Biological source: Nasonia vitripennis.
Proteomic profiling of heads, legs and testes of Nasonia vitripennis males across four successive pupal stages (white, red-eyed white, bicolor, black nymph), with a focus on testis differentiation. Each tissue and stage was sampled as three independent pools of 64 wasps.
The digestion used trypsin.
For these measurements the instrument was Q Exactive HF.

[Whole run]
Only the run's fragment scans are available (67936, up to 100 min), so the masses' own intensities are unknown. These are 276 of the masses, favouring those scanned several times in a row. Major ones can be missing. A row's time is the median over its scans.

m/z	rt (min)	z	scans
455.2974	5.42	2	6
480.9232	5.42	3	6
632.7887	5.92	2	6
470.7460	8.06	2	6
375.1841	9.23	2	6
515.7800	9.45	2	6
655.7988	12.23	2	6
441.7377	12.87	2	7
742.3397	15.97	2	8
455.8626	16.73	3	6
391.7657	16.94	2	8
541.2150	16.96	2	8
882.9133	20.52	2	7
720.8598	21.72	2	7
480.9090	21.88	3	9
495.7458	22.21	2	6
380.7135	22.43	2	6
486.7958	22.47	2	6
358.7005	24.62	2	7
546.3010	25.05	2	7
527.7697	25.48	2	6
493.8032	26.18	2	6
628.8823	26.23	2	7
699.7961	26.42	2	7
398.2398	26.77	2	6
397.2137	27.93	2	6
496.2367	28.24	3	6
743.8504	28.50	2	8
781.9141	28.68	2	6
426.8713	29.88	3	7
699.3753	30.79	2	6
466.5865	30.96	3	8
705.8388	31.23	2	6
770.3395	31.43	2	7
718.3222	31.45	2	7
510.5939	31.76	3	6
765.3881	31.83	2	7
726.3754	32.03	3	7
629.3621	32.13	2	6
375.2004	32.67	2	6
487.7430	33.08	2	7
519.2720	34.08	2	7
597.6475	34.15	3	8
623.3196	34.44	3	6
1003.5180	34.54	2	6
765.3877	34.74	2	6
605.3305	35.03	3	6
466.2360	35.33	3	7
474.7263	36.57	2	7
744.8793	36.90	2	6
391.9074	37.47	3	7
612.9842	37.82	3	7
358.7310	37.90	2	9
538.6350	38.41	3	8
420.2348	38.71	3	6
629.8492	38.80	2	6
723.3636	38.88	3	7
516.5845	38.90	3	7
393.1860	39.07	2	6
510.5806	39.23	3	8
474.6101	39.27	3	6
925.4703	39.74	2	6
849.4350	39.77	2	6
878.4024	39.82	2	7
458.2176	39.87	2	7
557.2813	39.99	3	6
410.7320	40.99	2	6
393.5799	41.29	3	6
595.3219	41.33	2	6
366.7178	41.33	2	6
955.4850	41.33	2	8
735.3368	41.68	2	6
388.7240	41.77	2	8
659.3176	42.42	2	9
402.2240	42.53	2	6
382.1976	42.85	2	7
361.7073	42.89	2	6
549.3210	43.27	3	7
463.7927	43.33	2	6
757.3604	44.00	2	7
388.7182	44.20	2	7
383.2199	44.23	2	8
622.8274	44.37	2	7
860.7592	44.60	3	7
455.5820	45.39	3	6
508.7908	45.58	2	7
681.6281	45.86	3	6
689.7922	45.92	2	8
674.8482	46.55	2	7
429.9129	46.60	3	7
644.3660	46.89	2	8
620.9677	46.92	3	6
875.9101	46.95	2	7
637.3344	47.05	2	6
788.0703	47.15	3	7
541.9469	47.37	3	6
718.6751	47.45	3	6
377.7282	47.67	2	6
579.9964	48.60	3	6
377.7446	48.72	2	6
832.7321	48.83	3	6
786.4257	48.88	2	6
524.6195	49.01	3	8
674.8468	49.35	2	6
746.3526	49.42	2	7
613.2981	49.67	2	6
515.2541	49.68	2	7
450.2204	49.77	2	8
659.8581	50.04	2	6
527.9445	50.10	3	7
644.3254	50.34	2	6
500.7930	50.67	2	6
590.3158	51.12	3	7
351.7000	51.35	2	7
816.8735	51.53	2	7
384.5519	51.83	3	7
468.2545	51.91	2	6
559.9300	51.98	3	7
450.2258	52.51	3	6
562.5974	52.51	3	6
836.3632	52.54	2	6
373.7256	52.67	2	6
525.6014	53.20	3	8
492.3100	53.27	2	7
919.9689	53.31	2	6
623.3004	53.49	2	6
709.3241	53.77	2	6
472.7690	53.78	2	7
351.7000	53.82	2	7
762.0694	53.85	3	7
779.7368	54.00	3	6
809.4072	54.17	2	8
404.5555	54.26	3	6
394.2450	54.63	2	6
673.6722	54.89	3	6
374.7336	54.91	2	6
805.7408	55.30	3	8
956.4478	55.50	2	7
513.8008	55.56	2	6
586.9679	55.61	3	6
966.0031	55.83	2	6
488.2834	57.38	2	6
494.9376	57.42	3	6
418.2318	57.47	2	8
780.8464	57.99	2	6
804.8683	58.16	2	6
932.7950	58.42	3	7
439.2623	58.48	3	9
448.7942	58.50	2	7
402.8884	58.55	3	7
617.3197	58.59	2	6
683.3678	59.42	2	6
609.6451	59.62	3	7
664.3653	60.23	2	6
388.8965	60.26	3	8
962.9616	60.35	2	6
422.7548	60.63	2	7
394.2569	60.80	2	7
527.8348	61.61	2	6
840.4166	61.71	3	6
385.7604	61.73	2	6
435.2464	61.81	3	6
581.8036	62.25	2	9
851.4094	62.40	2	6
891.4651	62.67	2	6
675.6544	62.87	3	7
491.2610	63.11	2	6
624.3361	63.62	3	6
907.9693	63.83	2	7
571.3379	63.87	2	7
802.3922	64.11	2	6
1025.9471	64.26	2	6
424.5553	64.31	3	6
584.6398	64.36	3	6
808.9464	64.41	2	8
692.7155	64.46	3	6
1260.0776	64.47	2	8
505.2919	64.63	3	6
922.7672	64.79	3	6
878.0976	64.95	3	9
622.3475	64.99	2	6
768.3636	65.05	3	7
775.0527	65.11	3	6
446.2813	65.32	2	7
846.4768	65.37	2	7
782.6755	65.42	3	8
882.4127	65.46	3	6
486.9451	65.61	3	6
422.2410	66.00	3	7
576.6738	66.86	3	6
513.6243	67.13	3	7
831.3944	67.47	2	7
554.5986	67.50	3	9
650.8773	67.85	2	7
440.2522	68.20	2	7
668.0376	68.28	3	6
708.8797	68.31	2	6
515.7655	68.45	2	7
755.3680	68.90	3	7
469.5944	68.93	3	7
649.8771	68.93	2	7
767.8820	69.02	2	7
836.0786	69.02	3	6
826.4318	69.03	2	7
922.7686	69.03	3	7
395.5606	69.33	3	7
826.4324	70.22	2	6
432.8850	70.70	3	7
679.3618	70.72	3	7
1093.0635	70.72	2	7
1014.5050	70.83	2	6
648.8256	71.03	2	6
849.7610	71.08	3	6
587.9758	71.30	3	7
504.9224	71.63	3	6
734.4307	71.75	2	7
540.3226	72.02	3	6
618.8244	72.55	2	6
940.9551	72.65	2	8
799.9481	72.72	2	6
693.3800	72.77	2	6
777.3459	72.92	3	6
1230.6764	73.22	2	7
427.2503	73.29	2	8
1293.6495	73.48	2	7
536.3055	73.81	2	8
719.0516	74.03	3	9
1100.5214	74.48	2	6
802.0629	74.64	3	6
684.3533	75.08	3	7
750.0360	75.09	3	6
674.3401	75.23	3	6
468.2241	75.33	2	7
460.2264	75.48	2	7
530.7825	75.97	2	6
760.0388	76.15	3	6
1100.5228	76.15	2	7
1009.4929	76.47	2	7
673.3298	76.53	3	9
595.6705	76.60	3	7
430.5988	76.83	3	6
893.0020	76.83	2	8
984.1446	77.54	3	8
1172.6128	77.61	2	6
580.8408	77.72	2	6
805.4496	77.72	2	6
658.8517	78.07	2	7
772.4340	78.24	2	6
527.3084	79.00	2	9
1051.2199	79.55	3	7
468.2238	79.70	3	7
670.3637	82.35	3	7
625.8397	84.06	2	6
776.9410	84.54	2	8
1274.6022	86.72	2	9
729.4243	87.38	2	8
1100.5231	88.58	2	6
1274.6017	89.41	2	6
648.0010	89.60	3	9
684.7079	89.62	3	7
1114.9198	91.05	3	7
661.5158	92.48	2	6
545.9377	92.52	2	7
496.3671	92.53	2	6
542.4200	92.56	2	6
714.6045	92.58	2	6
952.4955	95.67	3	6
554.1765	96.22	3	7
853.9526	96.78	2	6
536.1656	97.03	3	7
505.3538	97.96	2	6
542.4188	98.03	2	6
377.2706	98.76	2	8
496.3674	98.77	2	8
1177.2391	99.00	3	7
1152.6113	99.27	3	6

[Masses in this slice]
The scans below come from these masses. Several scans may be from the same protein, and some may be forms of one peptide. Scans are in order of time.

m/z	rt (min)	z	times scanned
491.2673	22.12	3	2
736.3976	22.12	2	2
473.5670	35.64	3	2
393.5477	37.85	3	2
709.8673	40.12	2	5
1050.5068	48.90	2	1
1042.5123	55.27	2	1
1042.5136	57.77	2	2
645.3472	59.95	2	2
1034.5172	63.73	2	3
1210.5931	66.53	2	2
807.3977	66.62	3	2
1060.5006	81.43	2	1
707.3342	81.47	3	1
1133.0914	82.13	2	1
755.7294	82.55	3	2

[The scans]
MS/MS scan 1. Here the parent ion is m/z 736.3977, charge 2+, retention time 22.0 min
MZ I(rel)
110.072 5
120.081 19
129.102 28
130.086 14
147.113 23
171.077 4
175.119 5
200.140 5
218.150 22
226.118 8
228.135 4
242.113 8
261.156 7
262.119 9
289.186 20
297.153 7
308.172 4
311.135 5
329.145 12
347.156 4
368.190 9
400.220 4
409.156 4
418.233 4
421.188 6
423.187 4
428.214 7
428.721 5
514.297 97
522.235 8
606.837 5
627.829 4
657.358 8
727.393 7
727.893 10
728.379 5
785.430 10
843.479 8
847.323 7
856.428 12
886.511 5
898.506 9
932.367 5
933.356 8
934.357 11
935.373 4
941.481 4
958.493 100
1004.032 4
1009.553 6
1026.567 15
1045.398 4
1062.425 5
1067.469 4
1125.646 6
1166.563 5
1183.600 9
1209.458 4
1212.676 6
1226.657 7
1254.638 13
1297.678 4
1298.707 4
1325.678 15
Proposed peptides:
* ASTSVQIRDPQAAK (prob. 99%)
Protein: non-specific serine/threonine protein kinase (A0A7M7T6N7)
What each peak is:
129.102: y(1)-H2O
130.086: y(1)-NH3
147.113: y(1)
200.140: y(2)-H2O
218.150: y(2)
226.118: int. PQ
228.135: int. VQ
242.113: b(3)-H2O
289.186: y(3)
297.153: int. PQA
329.145: b(4)-H2O
347.156: b(4)
368.190: int. PQAA
400.220: y(4)-NH3
428.214: b(5)-H2O
514.297: y(5)
606.837: y(11)²⁺
627.829: b(12)²⁺
657.358: y(12)²⁺
727.393: p-H2O²⁺
727.893: p-NH3²⁺
785.430: y(7)
843.479: b(8)
898.506: y(8)
941.481: b(9)-NH3
958.493: b(9)
1009.553: y(9)-NH3
1026.567: y(9)
1125.646: y(10)
1166.563: b(11)-NH3
1183.600: b(11)
1212.676: y(11)
1254.638: b(12)
1297.678: a(13)
1325.678: b(13)

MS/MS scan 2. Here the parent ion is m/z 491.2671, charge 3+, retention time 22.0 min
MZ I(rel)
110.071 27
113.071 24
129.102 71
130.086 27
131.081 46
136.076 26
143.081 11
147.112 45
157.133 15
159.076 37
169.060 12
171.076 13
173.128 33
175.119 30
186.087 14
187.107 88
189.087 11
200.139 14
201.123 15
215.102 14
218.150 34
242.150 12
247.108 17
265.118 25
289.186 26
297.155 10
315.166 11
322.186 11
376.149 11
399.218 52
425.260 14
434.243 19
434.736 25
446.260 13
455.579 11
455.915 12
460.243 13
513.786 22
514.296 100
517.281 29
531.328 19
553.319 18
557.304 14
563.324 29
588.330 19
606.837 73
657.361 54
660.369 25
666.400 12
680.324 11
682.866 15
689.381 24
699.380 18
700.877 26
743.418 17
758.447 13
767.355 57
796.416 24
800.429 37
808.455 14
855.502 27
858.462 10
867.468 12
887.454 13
Same neutral mass as scan 1, in a different charge state and at about the same time. The peaks in common include that scan's y(1), y(2), y(3), y(5), y(11)²⁺ and y(12)²⁺.
Proposed peptides:
* ASTSVQIRDPQAAK (prob. 99%)
Protein: non-specific serine/threonine protein kinase (A0A7M7T6N7)
What each peak is:
129.102: y(1)-H2O
130.086: y(1)-NH3
131.081: a(2)
147.112: y(1)
159.076: b(2)
200.139: y(2)-H2O
201.123: y(2)-NH3
218.150: y(2)
289.186: y(3)
297.155: int. PQA
315.166: y(6)²⁺
513.786: y(9)²⁺
514.296: y(5)
563.324: y(10)²⁺
606.837: y(11)²⁺
657.361: y(12)²⁺
700.877: y(13)²⁺

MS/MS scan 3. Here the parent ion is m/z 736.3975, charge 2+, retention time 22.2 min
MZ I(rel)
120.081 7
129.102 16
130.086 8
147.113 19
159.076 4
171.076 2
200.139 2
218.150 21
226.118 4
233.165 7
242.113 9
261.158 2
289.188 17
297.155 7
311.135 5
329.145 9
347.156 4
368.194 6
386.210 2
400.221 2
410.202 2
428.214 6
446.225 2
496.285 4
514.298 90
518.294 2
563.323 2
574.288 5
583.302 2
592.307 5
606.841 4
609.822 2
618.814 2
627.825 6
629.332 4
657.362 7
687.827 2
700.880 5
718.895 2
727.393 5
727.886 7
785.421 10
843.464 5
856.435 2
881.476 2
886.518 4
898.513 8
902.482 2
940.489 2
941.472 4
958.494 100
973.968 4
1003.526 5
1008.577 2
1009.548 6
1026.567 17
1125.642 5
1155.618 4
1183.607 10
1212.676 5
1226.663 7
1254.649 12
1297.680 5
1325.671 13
Same precursor as scan 1 and at about the same time. Recurring here: scan 1's y(5), y(7), y(8), y(9), y(10), y(11), y(11)²⁺ and y(12)²⁺.
Proposed peptides:
* ASTSVQIRDPQAAK (prob. 99%)
Protein: non-specific serine/threonine protein kinase (A0A7M7T6N7)
What each peak is:
129.102: y(1)-H2O
130.086: y(1)-NH3
147.113: y(1)
159.076: b(2)
200.139: y(2)-H2O
218.150: y(2)
226.118: int. PQ
242.113: b(3)-H2O
289.188: y(3)
297.155: int. PQA
329.145: b(4)-H2O
347.156: b(4)
368.194: int. PQAA
400.221: y(4)-NH3
428.214: b(5)-H2O
446.225: b(5)
514.298: y(5)
563.323: y(10)²⁺
574.288: b(6)
583.302: b(11)-H2O²⁺
592.307: b(11)²⁺
606.841: y(11)²⁺
618.814: b(12)-H2O²⁺
627.825: b(12)²⁺
629.332: y(6)
657.362: y(12)²⁺
700.880: y(13)²⁺
727.393: p-H2O²⁺
727.886: p-NH3²⁺
785.421: y(7)
843.464: b(8)
881.476: y(8)-NH3
898.513: y(8)
940.489: b(9)-H2O
941.472: b(9)-NH3
958.494: b(9)
1009.548: y(9)-NH3
1026.567: y(9)
1125.642: y(10)
1155.618: a(11)
1183.607: b(11)
1212.676: y(11)
1254.649: b(12)
1297.680: a(13)
1325.671: b(13)

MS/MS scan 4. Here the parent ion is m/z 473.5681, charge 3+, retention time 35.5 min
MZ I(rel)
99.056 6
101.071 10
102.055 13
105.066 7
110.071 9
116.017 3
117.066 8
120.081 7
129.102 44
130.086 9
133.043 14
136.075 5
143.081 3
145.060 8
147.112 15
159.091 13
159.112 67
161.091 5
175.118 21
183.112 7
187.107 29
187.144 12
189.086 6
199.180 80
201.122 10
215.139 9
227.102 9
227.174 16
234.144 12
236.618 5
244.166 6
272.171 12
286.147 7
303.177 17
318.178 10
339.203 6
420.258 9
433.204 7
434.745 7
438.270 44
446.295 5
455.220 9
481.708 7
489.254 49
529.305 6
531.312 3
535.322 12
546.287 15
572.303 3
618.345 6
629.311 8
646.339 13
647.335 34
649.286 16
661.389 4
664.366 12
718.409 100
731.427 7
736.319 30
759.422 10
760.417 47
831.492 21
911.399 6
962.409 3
Proposed peptides:
* EVKVPESC(+57.02)WQR via the M+1 peak (prob. 99%)
Protein: non-specific serine/threonine protein kinase (A0A7M7T6N7)
What each peak is:
101.071: immonium Q
102.055: a(1)
133.043: immonium C(cam)
159.091: immonium W
175.118: y(1)
201.122: a(2)
236.618: y(3)-NH3²⁺
286.147: y(2)-NH3
303.177: y(2)
339.203: b(3)-H2O
438.270: b(4)-H2O
481.708: y(7)²⁺
489.254: y(3)
535.322: b(5)-H2O
649.286: y(4)
664.366: b(6)-H2O
736.319: y(5)
962.409: y(7)

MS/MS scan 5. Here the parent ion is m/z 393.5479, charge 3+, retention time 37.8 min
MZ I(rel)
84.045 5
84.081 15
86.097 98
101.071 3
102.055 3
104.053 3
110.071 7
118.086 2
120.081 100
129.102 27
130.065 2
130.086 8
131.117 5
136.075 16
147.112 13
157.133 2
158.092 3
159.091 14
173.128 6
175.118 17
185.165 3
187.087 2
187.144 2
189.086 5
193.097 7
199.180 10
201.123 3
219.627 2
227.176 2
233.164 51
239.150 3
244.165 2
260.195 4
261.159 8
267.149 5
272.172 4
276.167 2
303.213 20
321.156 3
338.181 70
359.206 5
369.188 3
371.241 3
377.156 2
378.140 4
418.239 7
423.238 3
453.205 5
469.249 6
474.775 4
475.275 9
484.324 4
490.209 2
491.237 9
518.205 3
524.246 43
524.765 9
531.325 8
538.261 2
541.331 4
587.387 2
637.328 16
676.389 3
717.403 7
Proposed peptides:
* IQGYWIDKR (prob. 99%)
Protein: non-specific serine/threonine protein kinase (A0A7M7T6N7)
What each peak is:
84.045: immonium Q-NH3
84.081: immonium K-NH3
86.097: immonium L/I
101.071: immonium Q
136.075: immonium Y
158.092: y(1)-NH3
159.091: immonium W
175.118: y(1)
303.213: y(2)
359.206: y(5)²⁺
418.239: y(3)
469.249: y(7)²⁺
524.765: y(8)-NH3²⁺
531.325: y(4)
717.403: y(5)

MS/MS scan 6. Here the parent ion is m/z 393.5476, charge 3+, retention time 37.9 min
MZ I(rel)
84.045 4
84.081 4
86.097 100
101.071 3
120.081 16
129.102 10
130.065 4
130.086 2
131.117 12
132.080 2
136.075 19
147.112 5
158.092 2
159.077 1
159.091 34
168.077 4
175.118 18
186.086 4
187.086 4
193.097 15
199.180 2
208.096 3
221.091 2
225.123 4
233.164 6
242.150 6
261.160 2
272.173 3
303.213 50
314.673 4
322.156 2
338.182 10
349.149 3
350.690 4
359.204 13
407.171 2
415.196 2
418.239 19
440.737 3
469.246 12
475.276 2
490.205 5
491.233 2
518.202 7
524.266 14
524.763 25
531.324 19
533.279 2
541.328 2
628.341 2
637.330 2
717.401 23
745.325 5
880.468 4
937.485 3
Same precursor as scan 5 and at about the same time. The peaks in common include that scan's y(1), y(2), y(3), y(4), y(5), y(5)²⁺ and y(7)²⁺.
Proposed peptides:
* IQGYWIDKR (prob. 99%)
Protein: non-specific serine/threonine protein kinase (A0A7M7T6N7)
What each peak is:
84.045: immonium Q-NH3
84.081: immonium K-NH3
86.097: immonium L/I
101.071: immonium Q
136.075: immonium Y
158.092: y(1)-NH3
159.091: immonium W
175.118: y(1)
186.086: int. QG
193.097: int. GY-CO
221.091: int. GY
225.123: b(2)-NH3
242.150: b(2)
303.213: y(2)
349.149: int. QGY
350.690: y(5)-NH3²⁺
359.204: y(5)²⁺
407.171: int. GYW
415.196: int. WID
418.239: y(3)
440.737: y(6)²⁺
469.246: y(7)²⁺
524.266: y(8)-H2O²⁺
524.763: y(8)-NH3²⁺
531.324: y(4)
533.279: y(8)²⁺
717.401: y(5)
880.468: y(6)
937.485: y(7)

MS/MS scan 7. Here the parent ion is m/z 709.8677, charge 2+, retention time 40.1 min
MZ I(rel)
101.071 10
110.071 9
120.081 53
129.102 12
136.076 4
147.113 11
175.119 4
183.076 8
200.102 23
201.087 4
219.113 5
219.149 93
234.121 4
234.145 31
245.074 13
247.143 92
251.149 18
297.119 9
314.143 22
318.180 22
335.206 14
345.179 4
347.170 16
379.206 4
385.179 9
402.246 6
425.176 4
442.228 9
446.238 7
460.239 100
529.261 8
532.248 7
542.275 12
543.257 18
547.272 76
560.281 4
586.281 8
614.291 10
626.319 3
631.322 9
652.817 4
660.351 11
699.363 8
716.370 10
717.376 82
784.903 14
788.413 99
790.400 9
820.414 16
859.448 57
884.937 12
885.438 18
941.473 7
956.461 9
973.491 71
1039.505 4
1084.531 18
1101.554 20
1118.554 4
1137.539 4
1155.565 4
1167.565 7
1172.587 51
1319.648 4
Proposed peptides:
* VFAQNAAGLSPESK (prob. 99%)
Protein: non-specific serine/threonine protein kinase (A0A7M7T6N7)
What each peak is:
101.071: immonium Q
120.081: immonium F
129.102: y(1)-H2O
147.113: y(1)
200.102: int. AQ
219.113: int. FA
219.149: a(2)
234.145: y(2)
247.143: b(2)
314.143: int. AQN
318.180: b(3)
345.179: y(3)-H2O
347.170: int. FAQ
385.179: int. AQNA
442.228: y(4)-H2O
446.238: b(4)
460.239: y(4)
529.261: y(5)-H2O
542.275: b(5)-H2O
543.257: b(5)-NH3
547.272: y(5)
560.281: b(5)
614.291: b(6)-NH3
631.322: b(6)
660.351: y(6)
699.363: y(7)-H2O
717.376: y(7)
788.413: y(8)
859.448: y(9)
941.473: b(10)-H2O
956.461: y(10)-NH3
973.491: y(10)
1084.531: y(11)-NH3
1101.554: y(11)
1155.565: y(12)-NH3
1167.565: b(12)-H2O
1172.587: y(12)
1319.648: y(13)

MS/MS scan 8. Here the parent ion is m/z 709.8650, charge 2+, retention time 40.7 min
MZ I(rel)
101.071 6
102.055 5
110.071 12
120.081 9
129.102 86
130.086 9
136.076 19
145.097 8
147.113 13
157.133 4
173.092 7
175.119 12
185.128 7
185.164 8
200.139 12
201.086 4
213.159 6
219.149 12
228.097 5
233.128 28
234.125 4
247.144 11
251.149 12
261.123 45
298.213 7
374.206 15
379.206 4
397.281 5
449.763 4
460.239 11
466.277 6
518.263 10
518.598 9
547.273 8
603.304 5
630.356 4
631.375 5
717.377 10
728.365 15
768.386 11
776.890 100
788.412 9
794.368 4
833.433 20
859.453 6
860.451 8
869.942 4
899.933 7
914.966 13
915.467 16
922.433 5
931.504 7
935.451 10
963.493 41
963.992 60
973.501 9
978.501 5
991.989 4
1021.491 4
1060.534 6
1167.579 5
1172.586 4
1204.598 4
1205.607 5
The same precursor as scan 7. Recurring here: that scan's y(1), y(4), y(5), y(7), y(8), y(9), y(10) and y(12).
Proposed peptides:
* VFAQNAAGLSPESK (prob. 90%)
Protein: non-specific serine/threonine protein kinase (A0A7M7T6N7)
What each peak is:
101.071: immonium Q
102.055: immonium E
120.081: immonium F
129.102: y(1)-H2O
130.086: y(1)-NH3
147.113: y(1)
219.149: a(2)
247.144: b(2)
460.239: y(4)
547.273: y(5)
717.377: y(7)
788.412: y(8)
859.453: y(9)
973.501: y(10)
1167.579: b(12)-H2O
1172.586: y(12)

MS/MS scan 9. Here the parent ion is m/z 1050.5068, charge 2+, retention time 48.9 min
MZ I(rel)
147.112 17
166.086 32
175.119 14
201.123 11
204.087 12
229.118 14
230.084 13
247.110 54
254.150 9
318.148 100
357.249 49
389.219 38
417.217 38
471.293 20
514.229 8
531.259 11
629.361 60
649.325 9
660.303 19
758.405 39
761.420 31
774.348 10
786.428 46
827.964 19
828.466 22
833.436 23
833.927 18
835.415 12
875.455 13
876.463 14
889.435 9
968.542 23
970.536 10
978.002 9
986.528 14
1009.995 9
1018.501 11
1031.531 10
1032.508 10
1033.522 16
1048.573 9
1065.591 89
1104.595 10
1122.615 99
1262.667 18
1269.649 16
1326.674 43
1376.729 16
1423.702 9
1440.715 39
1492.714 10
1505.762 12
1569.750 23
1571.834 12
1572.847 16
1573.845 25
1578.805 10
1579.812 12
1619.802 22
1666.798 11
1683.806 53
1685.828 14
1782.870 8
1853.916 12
Proposed peptides:
* VM(+15.99)AVNENGM(+15.99)GPPLEGTNPIK (prob. 99%)
Protein: non-specific serine/threonine protein kinase (A0A7M7T6N7)
What each peak is:
147.112: y(1)
247.110: b(2)
254.150: b(3)-CH4SO
318.148: b(3)
357.249: y(3)
389.219: a(4)
417.217: b(4)
471.293: y(4)
514.229: b(5)-NH3
531.259: b(5)
629.361: y(6)
660.303: b(6)
758.405: y(7)
774.348: b(7)
968.542: y(9)
1048.573: y(10)-NH3
1065.591: y(10)
1104.595: y(11)-H2O
1122.615: y(11)
1262.667: y(13)-CH4SO
1269.649: y(12)
1326.674: y(13)
1440.715: y(14)
1505.762: y(15)-CH4SO
1569.750: y(15)
1619.802: y(16)-CH4SO
1683.806: y(16)
1782.870: y(17)
1853.916: y(18)

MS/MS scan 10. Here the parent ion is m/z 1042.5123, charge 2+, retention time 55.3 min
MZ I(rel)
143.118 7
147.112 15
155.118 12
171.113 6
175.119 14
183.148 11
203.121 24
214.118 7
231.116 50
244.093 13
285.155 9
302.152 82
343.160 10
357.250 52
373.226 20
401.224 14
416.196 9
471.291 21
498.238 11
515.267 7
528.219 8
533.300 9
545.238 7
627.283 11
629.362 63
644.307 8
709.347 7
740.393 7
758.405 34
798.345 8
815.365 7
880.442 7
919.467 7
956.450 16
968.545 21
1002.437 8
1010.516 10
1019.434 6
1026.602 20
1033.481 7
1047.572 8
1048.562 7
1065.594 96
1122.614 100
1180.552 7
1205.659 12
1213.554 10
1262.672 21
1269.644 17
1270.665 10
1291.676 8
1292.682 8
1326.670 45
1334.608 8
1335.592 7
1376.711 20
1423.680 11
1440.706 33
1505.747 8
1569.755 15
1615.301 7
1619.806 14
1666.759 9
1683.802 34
Compared with scan 9, the neutral mass is about 15.99 Da lighter. Shared peaks include scan 9's y(9), y(10), y(11), y(12), y(13), y(14), y(15) and y(16). Moved by the same mass: scan 9's b(2) to 231.116, b(3) to 302.152, b(4) to 401.224, b(5) to 515.267, b(6) to 644.307.
Proposed peptides:
* VMAVNENGM(+15.99)GPPLEGTNPIK (prob. 99%)
Protein: non-specific serine/threonine protein kinase (A0A7M7T6N7)
What each peak is:
143.118: int. AV-CO
147.112: y(1)
171.113: int. AV
203.121: a(2)
214.118: int. VN
231.116: b(2)
244.093: int. NE
285.155: int. AVN
302.152: b(3)
343.160: int. VNE
357.250: y(3)
373.226: a(4)
401.224: b(4)
416.196: int. MAVN
471.291: y(4)
498.238: b(5)-NH3
515.267: b(5)
533.300: y(10)²⁺
627.283: b(6)-NH3
629.362: y(6)
644.307: b(6)
740.393: y(7)-H2O
758.405: y(7)
798.345: b(8)-NH3
815.365: b(8)
968.545: y(9)
1010.516: p-CH4SO²⁺
1019.434: b(10)
1047.572: y(10)-H2O
1048.562: y(10)-NH3
1065.594: y(10)
1122.614: y(11)
1205.659: y(12)-CH4SO
1262.672: y(13)-CH4SO
1269.644: y(12)
1326.670: y(13)
1376.711: y(14)-CH4SO
1423.680: y(14)-NH3
1440.706: y(14)
1569.755: y(15)
1619.806: y(16)-CH4SO
1666.759: y(16)-NH3
1683.802: y(16)

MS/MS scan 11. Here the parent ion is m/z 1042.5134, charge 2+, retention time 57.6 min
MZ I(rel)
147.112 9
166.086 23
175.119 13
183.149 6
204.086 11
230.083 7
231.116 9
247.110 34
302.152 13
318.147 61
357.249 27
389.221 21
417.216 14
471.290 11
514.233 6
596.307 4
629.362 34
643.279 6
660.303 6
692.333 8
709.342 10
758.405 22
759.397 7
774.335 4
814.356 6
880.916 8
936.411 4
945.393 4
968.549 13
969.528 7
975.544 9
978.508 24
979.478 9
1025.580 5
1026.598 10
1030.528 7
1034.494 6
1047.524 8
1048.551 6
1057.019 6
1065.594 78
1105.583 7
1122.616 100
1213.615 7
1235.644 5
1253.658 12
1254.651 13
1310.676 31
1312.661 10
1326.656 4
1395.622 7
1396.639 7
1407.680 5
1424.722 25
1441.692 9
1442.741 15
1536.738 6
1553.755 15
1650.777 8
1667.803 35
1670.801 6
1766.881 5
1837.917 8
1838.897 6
Same precursor as scan 10, but 2 min later. A modification may sit on another residue here, which would move the fragments between the two sites. Recurring here: that scan's y(1), y(3), y(4), y(6), y(7), y(9), y(10) and y(11).
Proposed peptides:
* VM(+15.99)AVNENGMGPPLEGTNPIK (prob. 99%)
Protein: non-specific serine/threonine protein kinase (A0A7M7T6N7)
What each peak is:
147.112: y(1)
247.110: b(2)
318.147: b(3)
357.249: y(3)
389.221: a(4)
417.216: b(4)
471.290: y(4)
514.233: b(5)-NH3
596.307: b(6)-CH4SO
629.362: y(6)
643.279: b(6)-NH3
660.303: b(6)
758.405: y(7)
774.335: b(7)
968.549: y(9)
1065.594: y(10)
1105.583: y(11)-NH3
1122.616: y(11)
1235.644: y(12)-H2O
1253.658: y(12)
1254.651: y(12) 13C
1310.676: y(13)
1407.680: y(14)-NH3
1424.722: y(14)
1536.738: y(15)-NH3
1553.755: y(15)
1650.777: y(16)-NH3
1667.803: y(16)
1766.881: y(17)
1837.917: y(18)

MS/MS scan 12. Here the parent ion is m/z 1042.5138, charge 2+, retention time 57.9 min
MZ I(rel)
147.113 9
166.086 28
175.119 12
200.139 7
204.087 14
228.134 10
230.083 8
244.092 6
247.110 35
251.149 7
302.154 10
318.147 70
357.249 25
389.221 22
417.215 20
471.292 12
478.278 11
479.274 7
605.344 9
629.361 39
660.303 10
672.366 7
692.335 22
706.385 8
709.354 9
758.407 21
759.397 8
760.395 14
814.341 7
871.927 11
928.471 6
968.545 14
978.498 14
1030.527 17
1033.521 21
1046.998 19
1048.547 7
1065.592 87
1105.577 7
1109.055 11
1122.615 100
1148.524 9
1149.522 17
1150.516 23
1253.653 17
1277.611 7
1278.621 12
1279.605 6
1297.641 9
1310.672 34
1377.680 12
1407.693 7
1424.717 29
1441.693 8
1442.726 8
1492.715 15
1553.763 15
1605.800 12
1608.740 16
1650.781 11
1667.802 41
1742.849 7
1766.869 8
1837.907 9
The same precursor as scan 11 and at about the same time. Shared peaks include that scan's y(11), y(12), y(13), y(14), y(15), y(16), y(17) and y(18).
Proposed peptides:
* VM(+15.99)AVNENGMGPPLEGTNPIK (prob. 99%)
Protein: non-specific serine/threonine protein kinase (A0A7M7T6N7)
What each peak is:
147.113: y(1)
244.092: int. NE
247.110: b(2)
318.147: b(3)
357.249: y(3)
389.221: a(4)
417.215: b(4)
471.292: y(4)
629.361: y(6)
660.303: b(6)
758.407: y(7)
814.341: b(8)-NH3
968.545: y(9)
1065.592: y(10)
1105.577: y(11)-NH3
1122.615: y(11)
1253.653: y(12)
1310.672: y(13)
1407.693: y(14)-NH3
1424.717: y(14)
1553.763: y(15)
1650.781: y(16)-NH3
1667.802: y(16)
1766.869: y(17)
1837.907: y(18)

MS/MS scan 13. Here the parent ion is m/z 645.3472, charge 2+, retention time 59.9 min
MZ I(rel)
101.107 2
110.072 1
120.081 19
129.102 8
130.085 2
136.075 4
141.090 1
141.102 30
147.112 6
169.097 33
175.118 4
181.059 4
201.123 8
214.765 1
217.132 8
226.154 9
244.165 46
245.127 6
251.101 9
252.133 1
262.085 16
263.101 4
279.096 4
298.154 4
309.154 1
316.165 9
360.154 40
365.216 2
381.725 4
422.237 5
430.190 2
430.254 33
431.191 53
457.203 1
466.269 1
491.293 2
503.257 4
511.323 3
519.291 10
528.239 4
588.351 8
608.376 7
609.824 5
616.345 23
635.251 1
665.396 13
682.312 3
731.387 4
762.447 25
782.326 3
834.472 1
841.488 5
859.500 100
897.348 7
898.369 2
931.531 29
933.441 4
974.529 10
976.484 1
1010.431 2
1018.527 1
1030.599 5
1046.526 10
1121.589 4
Proposed peptides:
* APFDPPGPPGIPK (prob. 99%)
Protein: non-specific serine/threonine protein kinase (A0A7M7T6N7)
What each peak is:
101.107: immonium K
120.081: immonium F
129.102: y(1)-H2O
130.085: y(1)-NH3
141.102: a(2)
147.112: y(1)
169.097: b(2)
217.132: int. PF-CO
226.154: y(2)-H2O
244.165: y(2)
245.127: int. PF
252.133: int. PPG
263.101: int. FD
298.154: b(3)-H2O
309.154: int. GPPG
316.165: b(3)
360.154: int. PFD
365.216: int. PPGI
381.725: y(8)²⁺
430.254: y(9)²⁺
431.191: b(4)
457.203: int. PFDP
503.257: int. PPGPPG
511.323: y(5)
519.291: int. PGPPGI
528.239: b(5)
608.376: y(6)
609.824: y(12)²⁺
665.396: y(7)
682.312: b(7)
762.447: y(8)
859.500: y(9)
933.441: b(10)
974.529: y(10)
1018.527: a(11)
1046.526: b(11)
1121.589: y(11)

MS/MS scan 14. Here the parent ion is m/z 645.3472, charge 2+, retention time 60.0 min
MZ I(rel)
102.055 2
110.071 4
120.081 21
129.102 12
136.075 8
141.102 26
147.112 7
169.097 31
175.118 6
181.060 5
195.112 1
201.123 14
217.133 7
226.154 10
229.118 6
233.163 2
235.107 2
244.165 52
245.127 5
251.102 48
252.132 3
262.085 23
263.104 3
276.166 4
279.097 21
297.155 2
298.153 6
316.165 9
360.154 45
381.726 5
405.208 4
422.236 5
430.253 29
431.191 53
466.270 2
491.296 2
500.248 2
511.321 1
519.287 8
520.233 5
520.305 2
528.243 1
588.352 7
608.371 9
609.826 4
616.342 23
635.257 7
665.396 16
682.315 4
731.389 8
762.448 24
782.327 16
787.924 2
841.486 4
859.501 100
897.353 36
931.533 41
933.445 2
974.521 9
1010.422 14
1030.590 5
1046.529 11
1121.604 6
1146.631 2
The same precursor as scan 13 and at about the same time. Recurring here: that scan's y(7), y(8), y(8)²⁺, y(9), y(9)²⁺, y(10), y(11) and y(12)²⁺.
Proposed peptides:
* APFDPPGPPGIPK (prob. 99%)
Protein: non-specific serine/threonine protein kinase (A0A7M7T6N7)
What each peak is:
120.081: immonium F
129.102: y(1)-H2O
141.102: a(2)
147.112: y(1)
169.097: b(2)
195.112: int. PP
217.133: int. PF-CO
226.154: y(2)-H2O
235.107: int. FD-CO
244.165: y(2)
245.127: int. PF
252.132: int. PPG
263.104: int. FD
298.153: b(3)-H2O
316.165: b(3)
360.154: int. PFD
381.726: y(8)²⁺
430.253: y(9)²⁺
431.191: b(4)
500.248: a(5)
511.321: y(5)
519.287: int. PGPPGI
528.243: b(5)
608.371: y(6)
609.826: y(12)²⁺
665.396: y(7)
682.315: b(7)
762.448: y(8)
859.501: y(9)
933.445: b(10)
974.521: y(10)
1046.529: b(11)
1121.604: y(11)

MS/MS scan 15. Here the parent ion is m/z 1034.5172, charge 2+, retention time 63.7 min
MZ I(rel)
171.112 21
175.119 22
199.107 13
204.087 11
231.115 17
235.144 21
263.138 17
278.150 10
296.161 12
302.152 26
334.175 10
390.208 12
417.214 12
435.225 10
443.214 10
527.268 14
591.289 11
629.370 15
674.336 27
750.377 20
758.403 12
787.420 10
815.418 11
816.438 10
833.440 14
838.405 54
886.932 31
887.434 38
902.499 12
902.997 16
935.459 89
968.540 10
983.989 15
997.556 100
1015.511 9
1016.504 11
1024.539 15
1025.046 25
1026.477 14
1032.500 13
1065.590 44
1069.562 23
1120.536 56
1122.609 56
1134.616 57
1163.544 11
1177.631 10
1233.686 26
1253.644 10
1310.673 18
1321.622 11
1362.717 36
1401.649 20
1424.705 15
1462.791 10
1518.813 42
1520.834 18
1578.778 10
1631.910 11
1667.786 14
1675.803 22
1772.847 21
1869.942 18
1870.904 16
Relative to scan 10, the neutral mass is about 15.99 Da lighter. Recurring here: that scan's b(2), b(3), y(7), y(9), y(10) and y(11). Shifted by that mass: that scan's y(12) to 1253.644, y(13) to 1310.673, y(14) to 1424.705, y(16) to 1667.786.
Proposed peptides:
* VMAVNENGMGPPLEGTNPIK (prob. 99%)
Protein: non-specific serine/threonine protein kinase (A0A7M7T6N7)
What each peak is:
231.115: b(2)
302.152: b(3)
758.403: y(7)
968.540: y(9)
1065.590: y(10)
1122.609: y(11)
1253.644: y(12)
1310.673: y(13)
1424.705: y(14)
1667.786: y(16)
Another precursor seems to contribute: TPPPPPVFDPSSYPTGQQR [z=2] - y(1) 175.119, b(2) 199.107, b(3) 296.161, y(10) 1120.536, y(15) 1675.803, y(16) 1772.847

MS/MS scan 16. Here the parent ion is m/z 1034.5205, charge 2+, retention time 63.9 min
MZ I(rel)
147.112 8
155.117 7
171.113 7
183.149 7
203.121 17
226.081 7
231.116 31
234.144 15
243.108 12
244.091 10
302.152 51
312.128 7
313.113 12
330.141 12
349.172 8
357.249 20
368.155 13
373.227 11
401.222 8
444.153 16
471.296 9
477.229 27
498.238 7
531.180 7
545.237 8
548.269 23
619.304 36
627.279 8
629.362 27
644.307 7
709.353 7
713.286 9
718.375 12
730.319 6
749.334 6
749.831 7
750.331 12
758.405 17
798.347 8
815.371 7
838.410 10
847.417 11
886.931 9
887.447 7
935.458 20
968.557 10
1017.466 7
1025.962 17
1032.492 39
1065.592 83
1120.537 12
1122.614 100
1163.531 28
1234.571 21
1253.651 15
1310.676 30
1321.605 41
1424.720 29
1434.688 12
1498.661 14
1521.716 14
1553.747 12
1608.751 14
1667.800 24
The same precursor as scan 15 and at about the same time. Recurring here: that scan's b(3), y(7), y(10), y(11), y(12), y(13), y(14) and y(16).
Proposed peptides:
* VMAVNENGMGPPLEGTNPIK (prob. 90%)
Protein: non-specific serine/threonine protein kinase (A0A7M7T6N7)
What each peak is:
147.112: y(1)
171.113: int. AV
203.121: a(2)
226.081: int. NE-H2O
231.116: b(2)
244.091: int. NE
302.152: b(3)
357.249: y(3)
373.227: a(4)
401.222: b(4)
471.296: y(4)
498.238: b(5)-NH3
627.279: b(6)-NH3
629.362: y(6)
644.307: b(6)
758.405: y(7)
798.347: b(8)-NH3
815.371: b(8)
1065.592: y(10)
1122.614: y(11)
1253.651: y(12)
1310.676: y(13)
1424.720: y(14)
1553.747: y(15)
1667.800: y(16)

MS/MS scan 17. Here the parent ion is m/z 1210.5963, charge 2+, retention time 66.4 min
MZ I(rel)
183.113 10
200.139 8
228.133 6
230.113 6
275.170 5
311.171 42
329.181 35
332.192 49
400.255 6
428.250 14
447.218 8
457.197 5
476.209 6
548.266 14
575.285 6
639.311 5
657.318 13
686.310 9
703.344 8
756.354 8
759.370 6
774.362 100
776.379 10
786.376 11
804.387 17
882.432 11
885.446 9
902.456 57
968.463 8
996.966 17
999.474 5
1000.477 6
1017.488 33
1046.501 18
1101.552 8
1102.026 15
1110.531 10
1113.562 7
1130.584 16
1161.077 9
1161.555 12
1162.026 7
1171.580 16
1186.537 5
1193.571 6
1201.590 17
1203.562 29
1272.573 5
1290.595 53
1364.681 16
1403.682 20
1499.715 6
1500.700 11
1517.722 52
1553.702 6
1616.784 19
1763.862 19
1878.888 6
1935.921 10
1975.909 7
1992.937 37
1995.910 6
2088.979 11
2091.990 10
Proposed peptides:
* VTQVGGDFVNLSWDKPETDGGAK (prob. 99%)
Protein: non-specific serine/threonine protein kinase (A0A7M7T6N7)
What each peak is:
183.113: b(2)-H2O
200.139: y(2)-H2O
228.133: int. QV
230.113: int. TQ
275.170: y(3)
311.171: b(3)-H2O
329.181: b(3)
332.192: y(4)
400.255: a(4)
428.250: b(4)
447.218: y(5)
476.209: int. DFVN
548.266: y(6)
639.311: b(7)-H2O
657.318: b(7)
756.354: y(8)-H2O
759.370: y(14)²⁺
774.362: y(8)
786.376: b(8)-H2O
804.387: b(8)
882.432: y(16)²⁺
885.446: b(9)-H2O
902.456: y(9)
968.463: y(18)²⁺
996.966: y(19)²⁺
1000.477: b(10)-NH3
1017.488: b(10)
1046.501: y(20)²⁺
1102.026: b(21)²⁺
1110.531: y(21)²⁺
1113.562: b(11)-NH3
1130.584: b(11)
1186.537: y(11)-NH3
1201.590: p-H2O²⁺
1203.562: y(11)
1272.573: y(12)-H2O
1290.595: y(12)
1403.682: b(13)
1499.715: y(14)-H2O
1500.700: b(14)-H2O
1517.722: y(14)
1616.784: y(15)
1763.862: y(16)
1878.888: y(17)
1935.921: y(18)
1975.909: y(19)-NH3
1992.937: y(19)
2088.979: b(19)
2091.990: y(20)

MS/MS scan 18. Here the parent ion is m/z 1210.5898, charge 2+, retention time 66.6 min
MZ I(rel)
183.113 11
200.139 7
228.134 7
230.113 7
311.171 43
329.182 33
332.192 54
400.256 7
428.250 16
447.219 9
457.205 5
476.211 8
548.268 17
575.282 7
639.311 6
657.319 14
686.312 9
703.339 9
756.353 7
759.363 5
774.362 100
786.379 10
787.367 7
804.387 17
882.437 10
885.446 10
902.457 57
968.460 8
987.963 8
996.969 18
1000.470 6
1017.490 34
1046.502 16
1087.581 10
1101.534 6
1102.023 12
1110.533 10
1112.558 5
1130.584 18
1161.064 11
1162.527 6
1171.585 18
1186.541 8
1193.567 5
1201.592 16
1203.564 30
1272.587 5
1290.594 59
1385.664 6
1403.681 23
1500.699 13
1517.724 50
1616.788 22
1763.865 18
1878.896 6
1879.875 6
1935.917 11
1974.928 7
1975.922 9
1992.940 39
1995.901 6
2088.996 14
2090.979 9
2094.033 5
Same precursor as scan 17 and at about the same time. Recurring here: scan 17's y(16)²⁺, y(17), y(18), y(18)²⁺, y(19), y(19)²⁺, y(20)²⁺ and y(21)²⁺.
Proposed peptides:
* VTQVGGDFVNLSWDKPETDGGAK (prob. 99%)
Protein: non-specific serine/threonine protein kinase (A0A7M7T6N7)
What each peak is:
183.113: b(2)-H2O
200.139: y(2)-H2O
228.134: int. QV
230.113: int. TQ
311.171: b(3)-H2O
329.182: b(3)
332.192: y(4)
400.256: a(4)
428.250: b(4)
447.219: y(5)
476.211: int. DFVN
548.268: y(6)
639.311: b(7)-H2O
657.319: b(7)
756.353: y(8)-H2O
759.363: y(14)²⁺
774.362: y(8)
786.379: b(8)-H2O
787.367: b(8)-NH3
804.387: b(8)
882.437: y(16)²⁺
885.446: b(9)-H2O
902.457: y(9)
968.460: y(18)²⁺
987.963: y(19)-H2O²⁺
996.969: y(19)²⁺
1000.470: b(10)-NH3
1017.490: b(10)
1046.502: y(20)²⁺
1101.534: y(21)-H2O²⁺
1102.023: b(21)²⁺
1110.533: y(21)²⁺
1130.584: b(11)
1161.064: y(22)²⁺
1186.541: y(11)-NH3
1201.592: p-H2O²⁺
1203.564: y(11)
1272.587: y(12)-H2O
1290.594: y(12)
1403.681: b(13)
1500.699: b(14)-H2O
1517.724: y(14)
1616.788: y(15)
1763.865: y(16)
1878.896: y(17)
1935.917: y(18)
1974.928: y(19)-H2O
1975.922: y(19)-NH3
1992.940: y(19)
2088.996: b(19)

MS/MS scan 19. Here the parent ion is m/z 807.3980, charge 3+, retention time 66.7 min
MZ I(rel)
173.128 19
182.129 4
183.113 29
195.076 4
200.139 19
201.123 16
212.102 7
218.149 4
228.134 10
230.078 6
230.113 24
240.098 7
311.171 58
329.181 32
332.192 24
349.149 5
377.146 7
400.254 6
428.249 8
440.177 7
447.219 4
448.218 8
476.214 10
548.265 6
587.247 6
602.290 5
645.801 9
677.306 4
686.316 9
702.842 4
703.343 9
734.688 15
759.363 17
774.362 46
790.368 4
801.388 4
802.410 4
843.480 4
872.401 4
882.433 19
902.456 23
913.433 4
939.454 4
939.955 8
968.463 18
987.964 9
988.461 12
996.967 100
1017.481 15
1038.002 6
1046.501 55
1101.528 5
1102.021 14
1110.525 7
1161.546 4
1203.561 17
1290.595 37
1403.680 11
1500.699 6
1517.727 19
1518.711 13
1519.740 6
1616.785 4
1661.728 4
The same neutral mass as scan 17, at another charge and at about the same time. Shared peaks include that scan's y(14), y(14)²⁺, y(15), y(16)²⁺, y(18)²⁺, y(19)²⁺, y(20)²⁺ and y(21)²⁺.
Proposed peptides:
* VTQVGGDFVNLSWDKPETDGGAK (prob. 99%)
Protein: non-specific serine/threonine protein kinase (A0A7M7T6N7)
What each peak is:
173.128: a(2)
183.113: b(2)-H2O
200.139: y(2)-H2O
201.123: b(2)
212.102: int. TQ-H2O
218.149: y(2)
228.134: int. QV
230.078: int. GGD
230.113: int. TQ
311.171: b(3)-H2O
329.181: b(3)
332.192: y(4)
377.146: int. GGDF
400.254: a(4)
428.249: b(4)
447.219: y(5)
476.214: int. DFVN
548.265: y(6)
602.290: y(11)²⁺
645.801: y(12)²⁺
677.306: y(7)
759.363: y(14)²⁺
774.362: y(8)
801.388: p-H2O³⁺
882.433: y(16)²⁺
902.456: y(9)
939.955: y(17)²⁺
968.463: y(18)²⁺
987.964: y(19)-H2O²⁺
988.461: y(19)-NH3²⁺
996.967: y(19)²⁺
1046.501: y(20)²⁺
1101.528: y(21)-H2O²⁺
1102.021: b(21)²⁺
1110.525: y(21)²⁺
1203.561: y(11)
1290.595: y(12)
1403.680: b(13)
1500.699: b(14)-H2O
1517.727: y(14)
1518.711: b(14)
1616.785: y(15)

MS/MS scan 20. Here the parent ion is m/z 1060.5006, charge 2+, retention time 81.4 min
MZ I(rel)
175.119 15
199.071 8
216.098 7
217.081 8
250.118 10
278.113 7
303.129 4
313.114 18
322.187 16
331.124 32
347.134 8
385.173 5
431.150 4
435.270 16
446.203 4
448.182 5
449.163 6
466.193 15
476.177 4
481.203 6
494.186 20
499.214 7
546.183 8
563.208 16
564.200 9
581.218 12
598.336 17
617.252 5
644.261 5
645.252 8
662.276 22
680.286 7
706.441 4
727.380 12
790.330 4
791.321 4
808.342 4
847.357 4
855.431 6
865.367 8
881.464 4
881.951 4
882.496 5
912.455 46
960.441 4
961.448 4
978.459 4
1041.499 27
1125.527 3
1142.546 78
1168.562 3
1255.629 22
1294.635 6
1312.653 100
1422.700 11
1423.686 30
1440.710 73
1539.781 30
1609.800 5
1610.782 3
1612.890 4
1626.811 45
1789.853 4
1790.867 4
Proposed peptides:
* DTNYSVQGLTEGQEYLFR (prob. 99%)
Protein: non-specific serine/threonine protein kinase (A0A7M7T6N7)
What each peak is:
175.119: y(1)
199.071: b(2)-H2O
216.098: int. TN
217.081: b(2)
250.118: int. NY-CO
278.113: int. NY
303.129: a(3)
313.114: b(3)-H2O
322.187: y(2)
331.124: b(3)
435.270: y(3)
466.193: a(4)
476.177: b(4)-H2O
494.186: b(4)
563.208: b(5)-H2O
581.218: b(5)
598.336: y(4)
662.276: b(6)-H2O
680.286: b(6)
727.380: y(5)
790.330: b(7)-H2O
791.321: b(7)-NH3
808.342: b(7)
847.357: b(8)-H2O
855.431: y(6)
865.367: b(8)
912.455: y(7)
960.441: b(9)-H2O
961.448: b(9)-H2O 13C
978.459: b(9)
1041.499: y(8)
1125.527: y(9)-NH3
1142.546: y(9)
1255.629: y(10)
1294.635: y(11)-H2O
1312.653: y(11)
1422.700: y(12)-H2O
1423.686: y(12)-NH3
1440.710: y(12)
1539.781: y(13)
1626.811: y(14)

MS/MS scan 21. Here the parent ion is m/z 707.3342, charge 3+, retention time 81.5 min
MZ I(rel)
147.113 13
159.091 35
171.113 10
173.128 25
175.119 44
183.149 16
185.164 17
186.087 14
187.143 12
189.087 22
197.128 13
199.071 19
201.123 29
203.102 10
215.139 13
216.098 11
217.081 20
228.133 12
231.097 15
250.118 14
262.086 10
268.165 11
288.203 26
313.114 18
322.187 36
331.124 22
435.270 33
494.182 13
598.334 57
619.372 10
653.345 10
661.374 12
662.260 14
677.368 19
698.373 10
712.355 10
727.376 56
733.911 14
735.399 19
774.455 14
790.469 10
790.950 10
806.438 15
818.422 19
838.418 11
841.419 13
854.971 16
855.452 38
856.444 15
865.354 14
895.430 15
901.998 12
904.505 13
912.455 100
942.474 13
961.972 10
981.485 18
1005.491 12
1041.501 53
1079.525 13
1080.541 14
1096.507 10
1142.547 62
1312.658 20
The same neutral mass as scan 20, in a different charge state and at about the same time. Shared peaks include scan 20's y(2), y(3), y(4), y(5), y(7), y(8), y(9) and y(11).
Proposed peptides:
* DTNYSVQGLTEGQEYLFR (prob. 99%)
Protein: non-specific serine/threonine protein kinase (A0A7M7T6N7)
What each peak is:
171.113: int. GL
175.119: y(1)
186.087: int. QG
187.143: int. LT-CO
189.087: a(2)
197.128: int. LT-H2O
199.071: b(2)-H2O
203.102: int. TE-CO
215.139: int. LT
216.098: int. TN
217.081: b(2)
228.133: int. VQ
231.097: int. TE
313.114: b(3)-H2O
322.187: y(2)
331.124: b(3)
435.270: y(3)
494.182: b(4)
598.334: y(4)
727.376: y(5)
912.455: y(7)
1041.501: y(8)
1142.547: y(9)
1312.658: y(11)

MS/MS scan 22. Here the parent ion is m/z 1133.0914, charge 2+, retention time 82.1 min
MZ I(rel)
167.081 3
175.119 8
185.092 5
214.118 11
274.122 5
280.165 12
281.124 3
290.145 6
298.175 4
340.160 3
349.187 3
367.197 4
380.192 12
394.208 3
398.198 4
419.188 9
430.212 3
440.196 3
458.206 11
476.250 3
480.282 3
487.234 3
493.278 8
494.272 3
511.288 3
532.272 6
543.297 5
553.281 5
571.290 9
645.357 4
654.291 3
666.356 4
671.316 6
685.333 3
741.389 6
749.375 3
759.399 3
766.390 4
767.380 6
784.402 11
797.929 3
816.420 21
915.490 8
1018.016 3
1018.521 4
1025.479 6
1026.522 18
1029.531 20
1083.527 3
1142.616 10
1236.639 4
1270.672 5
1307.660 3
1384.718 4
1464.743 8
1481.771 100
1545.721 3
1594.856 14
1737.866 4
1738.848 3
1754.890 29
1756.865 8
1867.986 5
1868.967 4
Proposed peptides:
* VNPSIC(+57.02)LPNQINVGNLIEDR (prob. 99%)
Protein: non-specific serine/threonine protein kinase (A0A7M7T6N7)
What each peak is:
167.081: int. PS-H2O
175.119: y(1)
185.092: int. PS
214.118: b(2)
274.122: int. IC(+57.02)
280.165: int. PSI-H2O
290.145: y(2)
298.175: int. PSI
340.160: int. PNQ
380.192: b(4)-H2O
419.188: y(3)
458.206: int. PSIC(+57.02)
493.278: b(5)-H2O
511.288: b(5)
532.272: y(4)
571.290: int. PSIC(+57.02)L
645.357: y(5)
654.291: b(6)-NH3
666.356: int. PNQINV
671.316: b(6)
741.389: y(13)²⁺
759.399: y(6)
766.390: b(7)-H2O
767.380: b(7)-NH3
784.402: b(7)
797.929: y(14)²⁺
816.420: y(7)
915.490: y(8)
1018.016: y(18)-NH3²⁺
1018.521: y(18)-NH3²⁺ 13C
1026.522: y(18)²⁺
1029.531: y(9)
1142.616: y(10)
1236.639: b(11)
1270.672: y(11)
1384.718: y(12)
1464.743: y(13)-NH3
1481.771: y(13)
1594.856: y(14)
1737.866: y(15)-NH3
1754.890: y(15)

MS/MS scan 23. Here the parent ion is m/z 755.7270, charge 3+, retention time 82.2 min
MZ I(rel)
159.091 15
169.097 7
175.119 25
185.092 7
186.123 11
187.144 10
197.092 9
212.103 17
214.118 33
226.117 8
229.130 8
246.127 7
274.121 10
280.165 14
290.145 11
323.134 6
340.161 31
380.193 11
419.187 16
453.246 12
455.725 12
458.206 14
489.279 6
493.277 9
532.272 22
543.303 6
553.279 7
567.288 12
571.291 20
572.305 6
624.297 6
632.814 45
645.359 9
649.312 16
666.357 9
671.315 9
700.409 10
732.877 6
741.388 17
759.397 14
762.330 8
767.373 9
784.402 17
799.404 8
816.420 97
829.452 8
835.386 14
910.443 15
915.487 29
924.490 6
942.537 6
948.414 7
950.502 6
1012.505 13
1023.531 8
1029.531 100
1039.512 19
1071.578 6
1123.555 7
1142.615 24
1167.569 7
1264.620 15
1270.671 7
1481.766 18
The same neutral mass as scan 22, in a different charge state and at about the same time. The peaks in common include that scan's y(6), y(7), y(8), y(9), y(10), y(11), y(13) and y(13)²⁺.
Proposed peptides:
* VNPSIC(+57.02)LPNQINVGNLIEDR (prob. 99%)
Protein: non-specific serine/threonine protein kinase (A0A7M7T6N7)
What each peak is:
175.119: y(1)
185.092: int. PS
186.123: a(2)
197.092: b(2)-NH3
212.103: int. NP
214.118: b(2)
246.127: int. IC(+57.02)-CO
274.121: int. IC(+57.02)
290.145: y(2)
340.161: int. PNQ
380.193: b(4)-H2O
419.187: y(3)
453.246: int. LPNQ
458.206: int. PSIC(+57.02)
493.277: b(5)-H2O
532.272: y(4)
567.288: int. PNQIN
571.291: int. PSIC(+57.02)L
645.359: y(5)
666.357: int. PNQINV
671.315: b(6)
732.877: y(13)-NH3²⁺
741.388: y(13)²⁺
759.397: y(6)
767.373: b(7)-NH3
784.402: b(7)
816.420: y(7)
915.487: y(8)
1012.505: y(9)-NH3
1029.531: y(9)
1123.555: b(10)
1142.615: y(10)
1270.671: y(11)
1481.766: y(13)

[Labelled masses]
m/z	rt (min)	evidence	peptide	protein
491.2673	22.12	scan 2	ASTSVQIRDPQAAK	non-specific serine/threonine protein kinase (A0A7M7T6N7)
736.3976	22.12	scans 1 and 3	ASTSVQIRDPQAAK	non-specific serine/threonine protein kinase (A0A7M7T6N7)
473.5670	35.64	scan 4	EVKVPESC(+57.02)WQR via the M+1 peak	non-specific serine/threonine protein kinase (A0A7M7T6N7)
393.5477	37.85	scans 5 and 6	IQGYWIDKR	non-specific serine/threonine protein kinase (A0A7M7T6N7)
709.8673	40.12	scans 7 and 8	VFAQNAAGLSPESK	non-specific serine/threonine protein kinase (A0A7M7T6N7)
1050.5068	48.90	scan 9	VM(+15.99)AVNENGM(+15.99)GPPLEGTNPIK	non-specific serine/threonine protein kinase (A0A7M7T6N7)
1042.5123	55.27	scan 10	VMAVNENGM(+15.99)GPPLEGTNPIK	non-specific serine/threonine protein kinase (A0A7M7T6N7)
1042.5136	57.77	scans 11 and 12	VM(+15.99)AVNENGMGPPLEGTNPIK	non-specific serine/threonine protein kinase (A0A7M7T6N7)
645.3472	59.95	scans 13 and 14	APFDPPGPPGIPK	non-specific serine/threonine protein kinase (A0A7M7T6N7)
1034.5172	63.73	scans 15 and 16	VMAVNENGMGPPLEGTNPIK	non-specific serine/threonine protein kinase (A0A7M7T6N7)
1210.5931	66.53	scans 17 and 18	VTQVGGDFVNLSWDKPETDGGAK	non-specific serine/threonine protein kinase (A0A7M7T6N7)
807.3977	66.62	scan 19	VTQVGGDFVNLSWDKPETDGGAK	non-specific serine/threonine protein kinase (A0A7M7T6N7)
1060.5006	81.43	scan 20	DTNYSVQGLTEGQEYLFR	non-specific serine/threonine protein kinase (A0A7M7T6N7)
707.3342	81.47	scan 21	DTNYSVQGLTEGQEYLFR	non-specific serine/threonine protein kinase (A0A7M7T6N7)
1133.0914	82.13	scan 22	VNPSIC(+57.02)LPNQINVGNLIEDR	non-specific serine/threonine protein kinase (A0A7M7T6N7)
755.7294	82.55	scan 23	VNPSIC(+57.02)LPNQINVGNLIEDR	non-specific serine/threonine protein kinase (A0A7M7T6N7)

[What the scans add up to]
- Scans 1, 2, 3, 4, 5, 6, 7, 8, 9, 10, 11, 12, 13, 14, 15, 16, 17, 18, 19, 20, 21, 22 and 23: 9 peptides of non-specific serine/threonine protein kinase (A0A7M7T6N7). These scans cover residues 7959-7996, 7999-8074 and 8080-8107 of its 9453 residues.